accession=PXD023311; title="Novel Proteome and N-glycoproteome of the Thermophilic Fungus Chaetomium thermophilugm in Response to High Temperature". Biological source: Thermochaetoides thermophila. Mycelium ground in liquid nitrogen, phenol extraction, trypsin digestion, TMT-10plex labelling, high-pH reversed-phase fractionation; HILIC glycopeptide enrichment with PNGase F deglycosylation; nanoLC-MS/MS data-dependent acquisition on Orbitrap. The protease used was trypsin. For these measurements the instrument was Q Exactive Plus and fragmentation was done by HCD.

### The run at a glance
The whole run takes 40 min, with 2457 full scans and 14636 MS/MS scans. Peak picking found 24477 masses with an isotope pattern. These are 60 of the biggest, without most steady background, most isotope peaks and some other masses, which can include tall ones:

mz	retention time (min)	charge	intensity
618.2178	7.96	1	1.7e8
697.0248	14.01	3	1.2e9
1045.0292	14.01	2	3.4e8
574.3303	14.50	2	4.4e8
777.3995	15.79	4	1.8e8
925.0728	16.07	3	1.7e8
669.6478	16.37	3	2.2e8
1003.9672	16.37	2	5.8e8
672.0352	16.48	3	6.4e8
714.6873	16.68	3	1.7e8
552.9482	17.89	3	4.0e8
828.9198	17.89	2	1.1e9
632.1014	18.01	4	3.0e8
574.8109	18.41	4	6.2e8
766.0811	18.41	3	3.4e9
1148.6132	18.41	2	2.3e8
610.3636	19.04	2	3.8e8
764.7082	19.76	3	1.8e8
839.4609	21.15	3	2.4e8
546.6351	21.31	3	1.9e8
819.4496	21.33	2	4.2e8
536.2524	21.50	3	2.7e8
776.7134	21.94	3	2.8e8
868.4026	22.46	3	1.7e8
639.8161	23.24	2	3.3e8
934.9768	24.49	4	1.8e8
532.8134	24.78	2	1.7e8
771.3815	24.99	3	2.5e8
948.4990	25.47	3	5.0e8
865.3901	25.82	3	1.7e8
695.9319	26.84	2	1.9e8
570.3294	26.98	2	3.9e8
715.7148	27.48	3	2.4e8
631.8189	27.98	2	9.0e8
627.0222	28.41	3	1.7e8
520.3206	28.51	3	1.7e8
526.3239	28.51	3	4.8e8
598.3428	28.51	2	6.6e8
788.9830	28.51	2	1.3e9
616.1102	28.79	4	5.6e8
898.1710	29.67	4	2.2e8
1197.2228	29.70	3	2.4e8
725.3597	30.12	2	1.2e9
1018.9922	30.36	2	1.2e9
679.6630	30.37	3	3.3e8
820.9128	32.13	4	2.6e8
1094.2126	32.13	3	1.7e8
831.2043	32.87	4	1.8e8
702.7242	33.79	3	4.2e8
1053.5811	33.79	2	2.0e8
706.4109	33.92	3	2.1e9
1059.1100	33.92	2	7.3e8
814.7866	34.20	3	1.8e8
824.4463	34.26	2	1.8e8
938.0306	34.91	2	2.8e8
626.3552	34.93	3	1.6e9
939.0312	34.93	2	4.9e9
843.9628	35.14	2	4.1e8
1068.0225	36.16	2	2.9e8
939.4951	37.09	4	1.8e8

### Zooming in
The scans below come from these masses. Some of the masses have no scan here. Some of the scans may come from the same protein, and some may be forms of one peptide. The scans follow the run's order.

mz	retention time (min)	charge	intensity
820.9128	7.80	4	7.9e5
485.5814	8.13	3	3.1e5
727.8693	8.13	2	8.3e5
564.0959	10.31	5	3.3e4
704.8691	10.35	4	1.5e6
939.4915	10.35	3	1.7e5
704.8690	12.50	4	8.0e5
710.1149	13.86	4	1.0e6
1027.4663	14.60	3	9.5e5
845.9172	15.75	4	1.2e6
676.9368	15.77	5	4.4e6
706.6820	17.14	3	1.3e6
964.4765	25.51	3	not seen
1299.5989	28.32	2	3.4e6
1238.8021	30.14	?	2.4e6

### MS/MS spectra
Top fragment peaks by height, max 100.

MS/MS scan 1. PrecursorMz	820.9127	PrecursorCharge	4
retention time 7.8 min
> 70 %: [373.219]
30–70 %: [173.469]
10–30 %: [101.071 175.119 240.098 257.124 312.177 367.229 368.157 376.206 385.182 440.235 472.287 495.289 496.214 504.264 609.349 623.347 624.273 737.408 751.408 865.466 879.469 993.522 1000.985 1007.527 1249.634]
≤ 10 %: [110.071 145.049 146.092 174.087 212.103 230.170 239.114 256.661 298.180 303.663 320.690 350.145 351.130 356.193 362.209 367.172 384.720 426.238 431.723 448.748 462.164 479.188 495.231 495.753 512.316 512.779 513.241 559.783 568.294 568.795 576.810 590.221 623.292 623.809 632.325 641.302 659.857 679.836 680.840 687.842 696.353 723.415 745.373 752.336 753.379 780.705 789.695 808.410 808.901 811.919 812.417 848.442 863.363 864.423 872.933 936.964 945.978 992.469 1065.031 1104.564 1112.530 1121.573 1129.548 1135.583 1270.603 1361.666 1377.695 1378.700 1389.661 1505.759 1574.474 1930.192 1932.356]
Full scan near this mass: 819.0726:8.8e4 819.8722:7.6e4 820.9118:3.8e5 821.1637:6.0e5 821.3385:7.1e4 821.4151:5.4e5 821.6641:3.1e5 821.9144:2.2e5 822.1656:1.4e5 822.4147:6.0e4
Top candidate: (tmt)-HQQQQQQQQQQQQQQQQQQHVPTR
ID confidence: secure, 99%
Alternative assignments: none found
Peak identities: 175.12 -> y1; 373.22 -> y3; 472.29 -> y4; 609.35 -> y5; 737.41 -> y6; 865.47 -> y7; 993.52 -> y8; 1121.57 -> y9; 1249.63 -> y10; 1377.70 -> y11; 1505.76 -> y12; 753.38 -> y12²⁺; 367.23 -> b1; 495.29 -> b2; 623.35 -> b3; 312.18 -> b3²⁺; 751.41 -> b4; 376.21 -> b4²⁺; 879.47 -> b5; 440.24 -> b5²⁺; 1007.53 -> b6; 504.26 -> b6²⁺; 1135.58 -> b7; 568.29 -> b7²⁺; 632.33 -> b8²⁺; 696.35 -> b9²⁺; 356.19 -> y3-NH3; 848.44 -> y7-NH3; 1104.56 -> y9-NH3; 680.84 -> y11-NH3²⁺; 808.41 -> y13-H2O²⁺; 808.90 -> y13-NH3²⁺; 872.93 -> y14-NH3²⁺; 936.96 -> y15-NH3²⁺; 1000.99 -> y16-NH3²⁺; 303.66 -> b3-NH3²⁺; 431.72 -> b5-NH3²⁺; 495.75 -> b6-NH3²⁺; 559.78 -> b7-NH3²⁺; 623.81 -> b8-NH3²⁺; 687.84 -> b9-NH3²⁺; 723.42 -> a4; 257.12 -> internal QQ; 385.18 -> internal QQQ; 513.24 -> internal QQQQ; 101.07 -> imm(Q); 110.07 -> imm(H); 230.17 -> whole tag; 568.80 -> b7²⁺ M+1; 1378.70 -> y11 M+1

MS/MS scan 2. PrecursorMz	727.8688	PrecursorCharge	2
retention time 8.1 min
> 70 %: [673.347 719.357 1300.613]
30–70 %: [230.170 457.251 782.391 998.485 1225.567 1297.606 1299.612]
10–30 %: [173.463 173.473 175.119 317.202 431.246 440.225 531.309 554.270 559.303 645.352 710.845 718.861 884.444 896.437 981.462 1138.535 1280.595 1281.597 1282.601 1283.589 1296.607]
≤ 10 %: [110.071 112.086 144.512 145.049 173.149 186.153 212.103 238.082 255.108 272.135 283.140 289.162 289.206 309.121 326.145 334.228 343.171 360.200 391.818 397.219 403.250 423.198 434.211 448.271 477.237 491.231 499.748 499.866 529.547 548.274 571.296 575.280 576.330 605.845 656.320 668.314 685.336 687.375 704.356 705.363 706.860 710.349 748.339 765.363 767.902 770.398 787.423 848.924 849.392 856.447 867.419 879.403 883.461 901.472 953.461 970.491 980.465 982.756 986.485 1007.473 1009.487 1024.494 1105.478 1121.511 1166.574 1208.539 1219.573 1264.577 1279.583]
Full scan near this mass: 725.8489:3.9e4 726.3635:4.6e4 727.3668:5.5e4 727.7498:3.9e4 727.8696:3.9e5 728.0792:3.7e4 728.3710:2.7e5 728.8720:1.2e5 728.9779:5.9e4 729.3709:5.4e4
Top candidate: (tmt)-SNQNPNNPANR
ID confidence: secure, 99%
Alternative assignments: none found
Peak identities: 175.12 -> y1; 289.16 -> y2; 360.20 -> y3; 457.25 -> y4; 571.30 -> y5; 685.34 -> y6; 343.17 -> y6²⁺; 782.39 -> y7; 896.44 -> y8; 1024.49 -> y9; 1138.54 -> y10; 317.20 -> b1; 431.25 -> b2; 559.30 -> b3; 673.35 -> b4; 770.40 -> b5; 884.44 -> b6; 998.49 -> b7; 1166.57 -> b9; 272.14 -> y2-NH3; 440.23 -> y4-NH3; 554.27 -> y5-NH3; 668.31 -> y6-NH3; 765.36 -> y7-NH3; 879.40 -> y8-NH3; 1007.47 -> y9-NH3; 1121.51 -> y10-NH3; 656.32 -> b4-NH3; 867.42 -> b6-NH3; 980.47 -> b7-H2O; 981.46 -> b7-NH3; 289.21 -> a1; 403.25 -> a2; 531.31 -> a3; 645.35 -> a4; 856.45 -> a6; 970.49 -> a7; 718.86 -> precursor-H2O²⁺; 719.36 -> precursor-NH3²⁺; 212.10 -> internal NP; 283.14 -> internal NPA; 326.15 -> internal NPN; 423.20 -> internal PNNP; 112.09 -> imm(R-NH3); 230.17 -> whole tag

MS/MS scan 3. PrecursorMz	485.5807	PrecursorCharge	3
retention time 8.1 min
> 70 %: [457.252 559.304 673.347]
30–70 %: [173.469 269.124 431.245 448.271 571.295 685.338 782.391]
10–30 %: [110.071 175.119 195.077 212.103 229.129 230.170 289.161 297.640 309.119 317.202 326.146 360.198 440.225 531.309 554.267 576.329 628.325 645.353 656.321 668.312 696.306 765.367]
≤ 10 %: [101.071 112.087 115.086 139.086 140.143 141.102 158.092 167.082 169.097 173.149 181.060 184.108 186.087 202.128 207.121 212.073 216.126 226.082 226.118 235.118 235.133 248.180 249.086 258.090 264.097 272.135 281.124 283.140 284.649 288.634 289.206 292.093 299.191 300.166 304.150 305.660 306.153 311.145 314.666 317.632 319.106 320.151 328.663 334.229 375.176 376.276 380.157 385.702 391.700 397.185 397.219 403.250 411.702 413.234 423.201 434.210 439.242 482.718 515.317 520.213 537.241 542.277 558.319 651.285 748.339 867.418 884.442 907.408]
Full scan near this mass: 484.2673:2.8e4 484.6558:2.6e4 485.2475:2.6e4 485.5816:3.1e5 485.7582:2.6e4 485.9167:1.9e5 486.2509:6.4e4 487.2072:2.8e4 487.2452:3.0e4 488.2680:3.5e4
The same neutral mass as scan 2, at another charge and at about the same time. The peaks in common include that scan's b6, y1, y2, y3, y4, y5, y6 and y7.
Top candidate: (tmt)-SNQNPNNPANR
ID confidence: secure, 99%
Alternative assignments: none found
Peak identities: 175.12 -> y1; 289.16 -> y2; 360.20 -> y3; 457.25 -> y4; 229.13 -> y4²⁺; 571.30 -> y5; 685.34 -> y6; 782.39 -> y7; 391.70 -> y7²⁺; 317.20 -> b1; 431.25 -> b2; 559.30 -> b3; 673.35 -> b4; 884.44 -> b6; 158.09 -> y1-NH3; 272.14 -> y2-NH3; 439.24 -> y4-H2O; 440.23 -> y4-NH3; 554.27 -> y5-NH3; 668.31 -> y6-NH3; 765.37 -> y7-NH3; 413.23 -> b2-H2O; 542.28 -> b3-NH3; 656.32 -> b4-NH3; 867.42 -> b6-NH3; 289.21 -> a1; 403.25 -> a2; 531.31 -> a3; 645.35 -> a4; 141.10 -> internal PA-CO; 169.10 -> internal PA; 184.11 -> internal NP-CO; 186.09 -> internal AN; 212.10 -> internal NP; 283.14 -> internal NPA; 326.15 -> internal NPN; 397.19 -> internal NNPA; 423.20 -> internal PNNP; 101.07 -> imm(Q); 112.09 -> imm(R-NH3); 230.17 -> whole tag

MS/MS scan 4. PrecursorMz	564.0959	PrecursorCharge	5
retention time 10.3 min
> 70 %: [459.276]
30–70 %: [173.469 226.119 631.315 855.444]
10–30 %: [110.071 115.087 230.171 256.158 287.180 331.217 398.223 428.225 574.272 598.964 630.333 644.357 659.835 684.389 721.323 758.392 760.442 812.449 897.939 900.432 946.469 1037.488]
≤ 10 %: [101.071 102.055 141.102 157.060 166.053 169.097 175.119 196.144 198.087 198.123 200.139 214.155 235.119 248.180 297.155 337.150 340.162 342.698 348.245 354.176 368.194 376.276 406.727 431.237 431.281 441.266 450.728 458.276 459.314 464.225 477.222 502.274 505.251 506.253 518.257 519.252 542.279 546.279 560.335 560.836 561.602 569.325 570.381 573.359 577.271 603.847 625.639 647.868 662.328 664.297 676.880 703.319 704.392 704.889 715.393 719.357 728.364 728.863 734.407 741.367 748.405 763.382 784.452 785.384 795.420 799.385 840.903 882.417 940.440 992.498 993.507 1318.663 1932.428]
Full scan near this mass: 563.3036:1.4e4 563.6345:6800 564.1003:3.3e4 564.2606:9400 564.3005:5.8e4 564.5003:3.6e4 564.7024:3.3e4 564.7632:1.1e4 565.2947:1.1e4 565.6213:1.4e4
Top candidate: (tmt)-TQPQQIPPQNHPQTHPQQAGQAR
ID confidence: secure, 99%
Alternative assignments: none found
Peak identities: 175.12 -> y1; 431.24 -> y4; 502.27 -> y5; 630.33 -> y6; 758.39 -> y7; 855.44 -> y8; 428.23 -> y8²⁺; 992.50 -> y9; 1318.66 -> y12; 659.84 -> y12²⁺; 728.36 -> y13²⁺; 785.38 -> y14²⁺; 897.94 -> y16²⁺; 598.96 -> y16³⁺; 946.47 -> y17²⁺; 631.32 -> y17³⁺; 331.22 -> b1; 459.28 -> b2; 684.39 -> b4; 812.45 -> b5; 741.37 -> y7-NH3; 719.36 -> y13-H2O²⁺; 840.90 -> y15-NH3²⁺; 441.27 -> b2-H2O; 795.42 -> b5-NH3; 431.28 -> a2; 784.45 -> a5; 198.12 -> internal QP-CO; 226.12 -> internal QP; 235.12 -> internal HP; 340.16 -> internal PQN; 354.18 -> internal QPQ; 464.23 -> internal HPQT; 477.22 -> internal PQNH; 574.27 -> internal PPQNH; 101.07 -> imm(Q); 110.07 -> imm(H); 230.17 -> whole tag; 728.86 -> y13²⁺ M+1; 993.51 -> y9 M+1

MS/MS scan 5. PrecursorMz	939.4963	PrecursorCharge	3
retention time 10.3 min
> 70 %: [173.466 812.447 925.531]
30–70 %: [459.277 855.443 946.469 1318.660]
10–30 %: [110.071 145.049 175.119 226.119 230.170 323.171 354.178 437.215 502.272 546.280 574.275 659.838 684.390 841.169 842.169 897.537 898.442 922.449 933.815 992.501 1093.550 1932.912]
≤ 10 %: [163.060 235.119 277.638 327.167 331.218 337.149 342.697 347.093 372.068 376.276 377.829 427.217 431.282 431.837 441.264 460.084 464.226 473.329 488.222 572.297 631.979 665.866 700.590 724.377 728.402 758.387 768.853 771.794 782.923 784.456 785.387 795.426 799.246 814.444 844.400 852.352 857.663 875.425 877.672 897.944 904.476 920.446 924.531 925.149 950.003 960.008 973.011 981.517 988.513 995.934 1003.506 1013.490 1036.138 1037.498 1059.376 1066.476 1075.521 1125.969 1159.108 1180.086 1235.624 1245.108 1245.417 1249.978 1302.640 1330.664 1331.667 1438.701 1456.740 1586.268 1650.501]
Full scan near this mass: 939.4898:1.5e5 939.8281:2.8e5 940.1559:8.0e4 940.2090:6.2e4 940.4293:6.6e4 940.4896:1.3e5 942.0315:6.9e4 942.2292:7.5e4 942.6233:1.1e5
The same neutral mass as scan 4, at another charge and at about the same time. The peaks in common include that scan's y7, y8, y9, y12, y12²⁺, y14²⁺, y16²⁺ and y17²⁺.
Top candidate: (tmt)-TQPQQIPPQNHPQTHPQQAGQAR
ID confidence: probable, 90%
Alternative assignments: none found
Peak identities: 175.12 -> y1; 502.27 -> y5; 758.39 -> y7; 855.44 -> y8; 992.50 -> y9; 1093.55 -> y10; 1318.66 -> y12; 659.84 -> y12²⁺; 785.39 -> y14²⁺; 897.94 -> y16²⁺; 946.47 -> y17²⁺; 331.22 -> b1; 459.28 -> b2; 684.39 -> b4; 812.45 -> b5; 925.53 -> b6; 981.52 -> b15²⁺; 1438.70 -> y13-NH3; 441.26 -> b2-H2O; 795.43 -> b5-NH3; 904.48 -> b14-NH3²⁺; 431.28 -> a2; 784.46 -> a5; 897.54 -> a6; 933.82 -> precursor-NH3³⁺; 226.12 -> internal QP; 235.12 -> internal HP; 323.17 -> internal PPQ; 327.17 -> internal PQT; 354.18 -> internal QPQ; 437.22 -> internal PPQN; 464.23 -> internal HPQT; 574.28 -> internal PPQNH; 110.07 -> imm(H); 230.17 -> whole tag; 898.44 -> y16²⁺ M+1

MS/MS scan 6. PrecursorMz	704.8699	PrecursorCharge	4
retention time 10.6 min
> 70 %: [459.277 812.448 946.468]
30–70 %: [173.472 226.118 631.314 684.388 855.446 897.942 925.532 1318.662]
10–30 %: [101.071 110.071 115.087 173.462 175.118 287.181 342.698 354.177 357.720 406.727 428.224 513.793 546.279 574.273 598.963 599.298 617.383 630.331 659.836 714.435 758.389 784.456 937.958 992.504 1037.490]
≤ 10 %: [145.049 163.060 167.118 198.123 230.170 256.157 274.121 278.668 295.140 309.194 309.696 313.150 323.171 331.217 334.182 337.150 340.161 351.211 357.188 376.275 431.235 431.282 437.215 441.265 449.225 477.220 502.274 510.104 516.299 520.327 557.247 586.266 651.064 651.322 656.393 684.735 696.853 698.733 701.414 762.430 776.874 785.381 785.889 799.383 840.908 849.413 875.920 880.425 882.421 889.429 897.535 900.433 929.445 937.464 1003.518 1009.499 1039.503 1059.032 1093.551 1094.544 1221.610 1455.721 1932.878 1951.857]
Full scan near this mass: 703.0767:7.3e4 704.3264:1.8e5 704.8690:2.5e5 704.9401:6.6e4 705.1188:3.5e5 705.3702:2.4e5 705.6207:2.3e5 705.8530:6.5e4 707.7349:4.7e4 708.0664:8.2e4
Same neutral mass as scan 4, at another charge and at about the same time. The peaks in common include scan 4's y9, y12, y12²⁺, y14²⁺, y16²⁺, y16³⁺, y17²⁺ and y17³⁺.
Top candidate: (tmt)-TQPQQIPPQNHPQTHPQQAGQAR
ID confidence: secure, 99%
Alternative assignments: none found
Peak identities: 175.12 -> y1; 431.24 -> y4; 502.27 -> y5; 630.33 -> y6; 758.39 -> y7; 855.45 -> y8; 428.22 -> y8²⁺; 992.50 -> y9; 1093.55 -> y10; 1221.61 -> y11; 1318.66 -> y12; 659.84 -> y12²⁺; 1455.72 -> y13; 785.38 -> y14²⁺; 849.41 -> y15²⁺; 897.94 -> y16²⁺; 598.96 -> y16³⁺; 946.47 -> y17²⁺; 631.31 -> y17³⁺; 331.22 -> b1; 459.28 -> b2; 684.39 -> b4; 812.45 -> b5; 925.53 -> b6; 357.19 -> y3-NH3; 651.32 -> y12-NH3²⁺; 776.87 -> y14-NH3²⁺; 840.91 -> y15-NH3²⁺; 889.43 -> y16-NH3²⁺; 937.46 -> y17-H2O²⁺; 937.96 -> y17-NH3²⁺; 441.27 -> b2-H2O; 431.28 -> a2; 656.39 -> a4; 784.46 -> a5; 897.54 -> a6; 198.12 -> internal QP-CO; 226.12 -> internal QP; 323.17 -> internal PPQ; 340.16 -> internal PQN; 354.18 -> internal QPQ; 437.22 -> internal PPQN; 477.22 -> internal PQNH; 574.27 -> internal PPQNH; 101.07 -> imm(Q); 110.07 -> imm(H); 230.17 -> whole tag; 599.30 -> y16³⁺ M+1; 785.89 -> y14²⁺ M+1

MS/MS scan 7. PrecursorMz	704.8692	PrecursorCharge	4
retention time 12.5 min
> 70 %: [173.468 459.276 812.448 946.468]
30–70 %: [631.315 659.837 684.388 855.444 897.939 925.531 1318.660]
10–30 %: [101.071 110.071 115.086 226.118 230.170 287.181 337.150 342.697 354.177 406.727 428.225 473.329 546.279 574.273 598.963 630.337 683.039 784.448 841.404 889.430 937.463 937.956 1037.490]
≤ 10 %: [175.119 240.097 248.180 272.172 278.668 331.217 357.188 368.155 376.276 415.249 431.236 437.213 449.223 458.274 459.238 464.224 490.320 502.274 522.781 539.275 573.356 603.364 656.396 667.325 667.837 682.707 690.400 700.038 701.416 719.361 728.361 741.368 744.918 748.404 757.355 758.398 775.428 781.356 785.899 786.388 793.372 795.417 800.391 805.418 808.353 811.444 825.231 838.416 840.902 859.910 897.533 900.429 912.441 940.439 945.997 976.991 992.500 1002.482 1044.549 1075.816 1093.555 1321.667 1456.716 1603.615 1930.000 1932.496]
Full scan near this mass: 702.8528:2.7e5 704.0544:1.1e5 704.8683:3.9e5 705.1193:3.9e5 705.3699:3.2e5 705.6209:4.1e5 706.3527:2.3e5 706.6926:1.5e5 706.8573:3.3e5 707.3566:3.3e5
Same precursor as scan 6, but 2 min later. The peaks in common include scan 6's y9, y10, y12, y12²⁺, y16²⁺, y16³⁺, y17²⁺ and y17³⁺.
Top candidate: (tmt)-TQPQQIPPQNHPQTHPQQAGQAR
ID confidence: secure, 99%
Alternative assignments: none found
Peak identities: 175.12 -> y1; 431.24 -> y4; 502.27 -> y5; 630.34 -> y6; 758.40 -> y7; 855.44 -> y8; 428.23 -> y8²⁺; 992.50 -> y9; 1093.56 -> y10; 1318.66 -> y12; 659.84 -> y12²⁺; 728.36 -> y13²⁺; 897.94 -> y16²⁺; 598.96 -> y16³⁺; 946.47 -> y17²⁺; 631.32 -> y17³⁺; 331.22 -> b1; 459.28 -> b2; 684.39 -> b4; 812.45 -> b5; 925.53 -> b6; 1321.67 -> b22²⁺; 357.19 -> y3-NH3; 741.37 -> y7-NH3; 838.42 -> y8-NH3; 719.36 -> y13-H2O²⁺; 840.90 -> y15-NH3²⁺; 889.43 -> y16-NH3²⁺; 937.46 -> y17-H2O²⁺; 937.96 -> y17-NH3²⁺; 795.42 -> b5-NH3; 656.40 -> a4; 784.45 -> a5; 897.53 -> a6; 226.12 -> internal QP; 354.18 -> internal QPQ; 437.21 -> internal PPQN; 464.22 -> internal HPQT; 574.27 -> internal PPQNH; 101.07 -> imm(Q); 110.07 -> imm(H); 230.17 -> whole tag; 841.40 -> y15-NH3²⁺ M+1

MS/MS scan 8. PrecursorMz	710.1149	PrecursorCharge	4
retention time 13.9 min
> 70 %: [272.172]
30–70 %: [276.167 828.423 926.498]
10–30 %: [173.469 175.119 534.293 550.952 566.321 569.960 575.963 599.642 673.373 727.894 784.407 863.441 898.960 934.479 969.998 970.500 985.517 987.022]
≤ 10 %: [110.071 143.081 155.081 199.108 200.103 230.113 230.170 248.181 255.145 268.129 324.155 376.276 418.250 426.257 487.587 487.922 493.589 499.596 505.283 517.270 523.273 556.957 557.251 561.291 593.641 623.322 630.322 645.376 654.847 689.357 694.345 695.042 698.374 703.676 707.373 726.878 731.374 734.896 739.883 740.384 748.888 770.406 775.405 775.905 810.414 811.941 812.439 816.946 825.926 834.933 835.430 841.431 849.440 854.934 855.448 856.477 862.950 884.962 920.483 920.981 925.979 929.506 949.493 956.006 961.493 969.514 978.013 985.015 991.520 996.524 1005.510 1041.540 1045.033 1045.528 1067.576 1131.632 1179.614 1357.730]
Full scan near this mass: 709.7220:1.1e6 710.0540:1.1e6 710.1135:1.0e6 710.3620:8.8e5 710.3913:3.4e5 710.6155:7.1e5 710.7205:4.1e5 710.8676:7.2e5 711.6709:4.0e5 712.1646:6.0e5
Top candidate: (tmt)-RPRPDTDGPSSTATGAAAAPTSVGDPR
ID confidence: secure, 99%
Alternative assignments: none found
Peak identities: 175.12 -> y1; 272.17 -> y2; 630.32 -> y6; 731.37 -> y7; 828.42 -> y8; 970.50 -> y10; 1041.54 -> y11; 426.26 -> b5²⁺; 1067.58 -> b7; 534.29 -> b7²⁺; 654.85 -> b10²⁺; 748.89 -> b12²⁺; 499.60 -> b12³⁺; 784.41 -> b13²⁺; 523.27 -> b13³⁺; 834.93 -> b14²⁺; 556.96 -> b14³⁺; 863.44 -> b15²⁺; 575.96 -> b15³⁺; 898.96 -> b16²⁺; 599.64 -> b16³⁺; 934.48 -> b17²⁺; 623.32 -> b17³⁺; 970.00 -> b18²⁺; 1005.51 -> b19²⁺; 255.15 -> y2-NH3; 810.41 -> y8-H2O; 689.36 -> b11-H2O²⁺; 739.88 -> b12-H2O²⁺; 775.41 -> b13-H2O²⁺; 825.93 -> b14-H2O²⁺; 854.93 -> b15-NH3²⁺; 961.49 -> b18-NH3²⁺; 1045.03 -> b20-H2O²⁺; 1045.53 -> b20-NH3²⁺; 143.08 -> internal AA; 155.08 -> internal GP; 199.11 -> internal PT; 200.10 -> internal GAA; 230.11 -> internal ATG; 230.17 -> whole tag; 740.38 -> b12-H2O²⁺ M+1; 775.91 -> b13-H2O²⁺ M+1; 835.43 -> b14²⁺ M+1

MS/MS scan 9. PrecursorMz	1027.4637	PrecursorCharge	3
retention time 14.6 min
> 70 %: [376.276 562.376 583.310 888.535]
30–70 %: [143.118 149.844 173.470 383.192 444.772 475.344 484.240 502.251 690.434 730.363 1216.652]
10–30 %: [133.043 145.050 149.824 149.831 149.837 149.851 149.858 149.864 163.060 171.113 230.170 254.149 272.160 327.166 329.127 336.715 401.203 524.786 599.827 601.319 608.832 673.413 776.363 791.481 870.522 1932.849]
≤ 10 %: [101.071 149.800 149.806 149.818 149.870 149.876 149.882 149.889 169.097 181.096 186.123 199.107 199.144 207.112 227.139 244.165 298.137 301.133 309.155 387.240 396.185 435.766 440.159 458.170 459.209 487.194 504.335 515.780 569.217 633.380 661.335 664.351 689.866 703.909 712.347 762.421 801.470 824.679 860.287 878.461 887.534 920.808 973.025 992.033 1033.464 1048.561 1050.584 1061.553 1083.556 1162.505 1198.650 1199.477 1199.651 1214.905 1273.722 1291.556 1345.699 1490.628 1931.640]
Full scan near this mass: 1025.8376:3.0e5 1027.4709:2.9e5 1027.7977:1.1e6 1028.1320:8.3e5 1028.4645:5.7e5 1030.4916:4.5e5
Top candidate: (tmt)-TNSEN(deam)GAEEEAQNNDANANNEEGAK(tmt) at M+1
ID confidence: favoured, 70%
Alternative assignments: (tmt)-TNSEN(deam)GAEEEAQNN(deam)DANANNEEGAK(tmt) (outside chance, 5%); (tmt)-TNSEN(deam)GAEEEAQN(deam)NDANANNEEGAK(tmt) (outside chance, 5%); (tmt)-TNSEN(deam)GAEEEAQNNDAN(deam)ANNEEGAK(tmt) (outside chance, 5%)
Peak identities (top candidate): 376.28 -> y1; 504.34 -> y3; 633.38 -> y4; 762.42 -> y5; 661.34 -> b4; 776.36 -> b5; 1033.46 -> b8; 1162.51 -> b9; 1291.56 -> b10; 101.07 -> imm(Q); 230.17 -> whole tag

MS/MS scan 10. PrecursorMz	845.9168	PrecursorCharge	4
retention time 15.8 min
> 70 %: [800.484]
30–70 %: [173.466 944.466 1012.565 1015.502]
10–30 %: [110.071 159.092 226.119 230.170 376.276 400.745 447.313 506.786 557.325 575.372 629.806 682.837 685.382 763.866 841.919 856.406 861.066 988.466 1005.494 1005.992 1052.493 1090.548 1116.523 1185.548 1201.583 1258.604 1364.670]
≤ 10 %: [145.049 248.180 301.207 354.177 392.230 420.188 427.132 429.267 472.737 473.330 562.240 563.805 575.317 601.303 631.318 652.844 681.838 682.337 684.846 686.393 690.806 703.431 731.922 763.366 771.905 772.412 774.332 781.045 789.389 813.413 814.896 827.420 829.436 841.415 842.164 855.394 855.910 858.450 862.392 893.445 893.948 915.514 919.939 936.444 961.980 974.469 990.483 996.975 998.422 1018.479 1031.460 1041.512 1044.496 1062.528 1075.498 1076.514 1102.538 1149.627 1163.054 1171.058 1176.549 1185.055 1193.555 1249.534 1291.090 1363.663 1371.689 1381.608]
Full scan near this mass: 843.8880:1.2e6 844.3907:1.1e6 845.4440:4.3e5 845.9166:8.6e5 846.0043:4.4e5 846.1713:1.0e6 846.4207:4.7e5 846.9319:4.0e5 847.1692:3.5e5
Top candidate: (tmt)-AQQQSGDAWGISHDQHQQHPDPQQAK(tmt)
ID confidence: secure, 99%
Alternative assignments: none found
Peak identities: 376.28 -> y1; 447.31 -> y2; 575.37 -> y3; 703.43 -> y4; 800.48 -> y5; 400.75 -> y5²⁺; 915.51 -> y6; 1012.57 -> y7; 506.79 -> y7²⁺; 1149.63 -> y8; 575.32 -> y8²⁺; 771.91 -> y11²⁺; 893.45 -> y13²⁺; 961.98 -> y14²⁺; 1005.49 -> y15²⁺; 1090.55 -> y17²⁺; 789.39 -> y18³⁺; 301.21 -> b1; 429.27 -> b2; 557.33 -> b3; 685.38 -> b4; 772.41 -> b5; 829.44 -> b6; 944.47 -> b7; 1015.50 -> b8; 1201.58 -> b9; 1258.60 -> b10; 1371.69 -> b11; 855.91 -> b14²⁺; 919.94 -> b15²⁺; 988.47 -> b16²⁺; 1052.49 -> b17²⁺; 1116.52 -> b18²⁺; 1185.06 -> b19²⁺; 1291.09 -> b21²⁺; 861.07 -> b21³⁺; 392.23 -> y5-NH3²⁺; 827.42 -> y12-NH3²⁺; 996.98 -> y15-NH3²⁺; 1176.55 -> b19-NH3²⁺; 841.42 -> precursor-H2O⁴⁺; 226.12 -> internal PQ; 354.18 -> internal PQQ; 110.07 -> imm(H); 159.09 -> imm(W); 230.17 -> whole tag; 856.41 -> b14²⁺ M+1; 893.95 -> y13²⁺ M+1; 1005.99 -> y15²⁺ M+1; 1185.55 -> b19²⁺ M+1

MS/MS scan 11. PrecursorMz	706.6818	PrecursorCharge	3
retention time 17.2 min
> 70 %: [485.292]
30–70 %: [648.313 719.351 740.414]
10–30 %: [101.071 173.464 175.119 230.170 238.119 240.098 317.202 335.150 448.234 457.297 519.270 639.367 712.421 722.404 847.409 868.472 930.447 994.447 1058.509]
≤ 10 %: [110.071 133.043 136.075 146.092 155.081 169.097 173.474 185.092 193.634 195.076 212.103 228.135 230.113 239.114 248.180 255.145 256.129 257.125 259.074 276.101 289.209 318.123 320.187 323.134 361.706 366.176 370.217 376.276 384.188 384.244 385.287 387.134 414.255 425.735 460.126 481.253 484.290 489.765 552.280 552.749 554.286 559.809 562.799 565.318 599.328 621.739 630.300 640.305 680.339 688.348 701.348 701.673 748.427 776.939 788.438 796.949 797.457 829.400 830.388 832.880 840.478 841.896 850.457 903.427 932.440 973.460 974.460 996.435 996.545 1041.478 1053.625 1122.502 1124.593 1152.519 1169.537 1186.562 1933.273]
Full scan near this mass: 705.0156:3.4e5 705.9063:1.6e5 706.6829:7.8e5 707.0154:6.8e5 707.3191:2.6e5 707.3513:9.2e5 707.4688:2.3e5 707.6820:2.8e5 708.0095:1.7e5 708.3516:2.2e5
Top candidate: (tmt)-SPAPGTQQQM(ox)QAEALC(cam)R
ID confidence: secure, 99%
Alternative assignments: none found
Peak identities: 175.12 -> y1; 335.15 -> y2; 448.23 -> y3; 519.27 -> y4; 648.31 -> y5; 719.35 -> y6; 847.41 -> y7; 994.45 -> y8; 1122.50 -> y9; 317.20 -> b1; 414.26 -> b2; 485.29 -> b3; 639.37 -> b5; 740.41 -> b6; 868.47 -> b7; 1124.59 -> b9; 318.12 -> y2-NH3; 630.30 -> y5-H2O; 829.40 -> y7-H2O; 830.39 -> y7-NH3; 930.45 -> y8-CH4SO; 1058.51 -> y9-CH4SO; 552.75 -> y9-H2O²⁺; 1186.56 -> y10-CH4SO; 722.40 -> b6-H2O; 850.46 -> b7-H2O; 289.21 -> a1; 457.30 -> a3; 712.42 -> a6; 840.48 -> a7; 155.08 -> internal PG; 169.10 -> internal PA; 212.10 -> internal TQ-H2O; 230.11 -> internal TQ; 238.12 -> internal PGT-H2O; 256.13 -> internal PGT; 257.13 -> internal QQ; 276.10 -> internal QM(ox); 384.19 -> internal PGTQ; 552.28 -> internal PAPGTQ; 640.31 -> internal PGTQQQ; 101.07 -> imm(Q); 133.04 -> imm(C(cam)); 230.17 -> whole tag

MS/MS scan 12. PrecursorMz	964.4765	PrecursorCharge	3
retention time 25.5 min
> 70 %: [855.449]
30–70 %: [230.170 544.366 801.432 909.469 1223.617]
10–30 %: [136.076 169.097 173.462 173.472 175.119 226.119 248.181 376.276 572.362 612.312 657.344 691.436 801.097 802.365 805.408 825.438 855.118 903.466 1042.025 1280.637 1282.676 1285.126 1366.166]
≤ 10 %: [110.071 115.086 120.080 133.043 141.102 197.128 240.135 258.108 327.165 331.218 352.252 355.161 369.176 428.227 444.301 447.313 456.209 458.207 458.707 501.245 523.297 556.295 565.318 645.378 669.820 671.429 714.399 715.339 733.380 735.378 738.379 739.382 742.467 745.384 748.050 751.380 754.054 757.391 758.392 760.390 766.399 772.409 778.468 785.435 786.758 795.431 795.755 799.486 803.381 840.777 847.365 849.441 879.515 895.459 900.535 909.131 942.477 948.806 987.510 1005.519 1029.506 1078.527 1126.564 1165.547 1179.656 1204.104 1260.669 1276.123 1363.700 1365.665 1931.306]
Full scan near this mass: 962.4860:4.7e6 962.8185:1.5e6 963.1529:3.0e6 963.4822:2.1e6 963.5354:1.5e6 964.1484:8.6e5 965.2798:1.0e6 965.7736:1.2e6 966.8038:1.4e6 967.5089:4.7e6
Top candidate: (tmt)-YYTPAPTQEPQYPPSSPPPNFQR
ID confidence: secure, 99%
Alternative assignments: none found
Peak identities: 175.12 -> y1; 758.39 -> y6; 855.45 -> y7; 428.23 -> y7²⁺; 942.48 -> y8; 1029.51 -> y9; 1126.56 -> y10; 1223.62 -> y11; 612.31 -> y11²⁺; 556.30 -> b2; 657.34 -> b3; 825.44 -> b5; 1280.64 -> b9; 1005.52 -> b7-H2O; 327.17 -> internal PTQ; 355.16 -> internal QEP; 369.18 -> internal PPSS; 456.21 -> internal PTQE; 120.08 -> imm(F); 136.08 -> imm(Y); 230.17 -> whole tag

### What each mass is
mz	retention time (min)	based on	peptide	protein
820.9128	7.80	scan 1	(tmt)-HQQQQQQQQQQQQQQQQQQHVPTR	DNA binding domain with preference for A/T rich regions-like protein (G0SEQ8)
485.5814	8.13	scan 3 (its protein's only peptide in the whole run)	(tmt)-SNQNPNNPANR	Putative RNA binding protein (G0S1T3) (rests on one peptide)
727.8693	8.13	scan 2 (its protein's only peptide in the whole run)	(tmt)-SNQNPNNPANR	Putative RNA binding protein (G0S1T3) (rests on one peptide)
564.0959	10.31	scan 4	(tmt)-TQPQQIPPQNHPQTHPQQAGQAR	DNA binding domain with preference for A/T rich regions-like protein (G0SEQ8)
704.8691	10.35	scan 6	(tmt)-TQPQQIPPQNHPQTHPQQAGQAR	DNA binding domain with preference for A/T rich regions-like protein (G0SEQ8)
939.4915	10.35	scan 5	(tmt)-TQPQQIPPQNHPQTHPQQAGQAR	DNA binding domain with preference for A/T rich regions-like protein (G0SEQ8)
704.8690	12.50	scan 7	(tmt)-TQPQQIPPQNHPQTHPQQAGQAR	DNA binding domain with preference for A/T rich regions-like protein (G0SEQ8)
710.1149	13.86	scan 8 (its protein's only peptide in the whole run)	(tmt)-RPRPDTDGPSSTATGAAAAPTSVGDPR	choline-phosphate cytidylyltransferase (G0S9I0) (rests on one peptide)
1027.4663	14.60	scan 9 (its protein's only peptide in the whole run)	(tmt)-TNSEN(deam)GAEEEAQNNDANANNEEGAK(tmt) at M+1 (modification uncertain)	Putative transcription factor (G0SDI4) (rests on one peptide)
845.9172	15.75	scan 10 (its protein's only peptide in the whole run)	(tmt)-AQQQSGDAWGISHDQHQQHPDPQQAK(tmt)	Uncharacterized protein (G0SA34) (rests on one peptide)
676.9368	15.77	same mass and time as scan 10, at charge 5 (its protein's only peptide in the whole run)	(tmt)-AQQQSGDAWGISHDQHQQHPDPQQAK(tmt)	Uncharacterized protein (G0SA34) (rests on one peptide)
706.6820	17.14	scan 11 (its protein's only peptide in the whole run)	(tmt)-SPAPGTQQQM(ox)QAEALC(cam)R	Serine-threonine protein kinase-like protein (G0SFP5) (rests on one peptide)
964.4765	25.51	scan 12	(tmt)-YYTPAPTQEPQYPPSSPPPNFQR	Class E vacuolar protein-sorting machinery protein HSE1 (G0SAH4)
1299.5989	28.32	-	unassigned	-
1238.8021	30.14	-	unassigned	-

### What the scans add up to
- Scans 1, 4, 5, 6 and 7: 2 peptides of DNA binding domain with preference for A/T rich regions-like protein (CTHT_0059360, G0SEQ8, Chaetomium thermophilum). These scans cover residues 731-754 and 761-783 of its 1084 residues.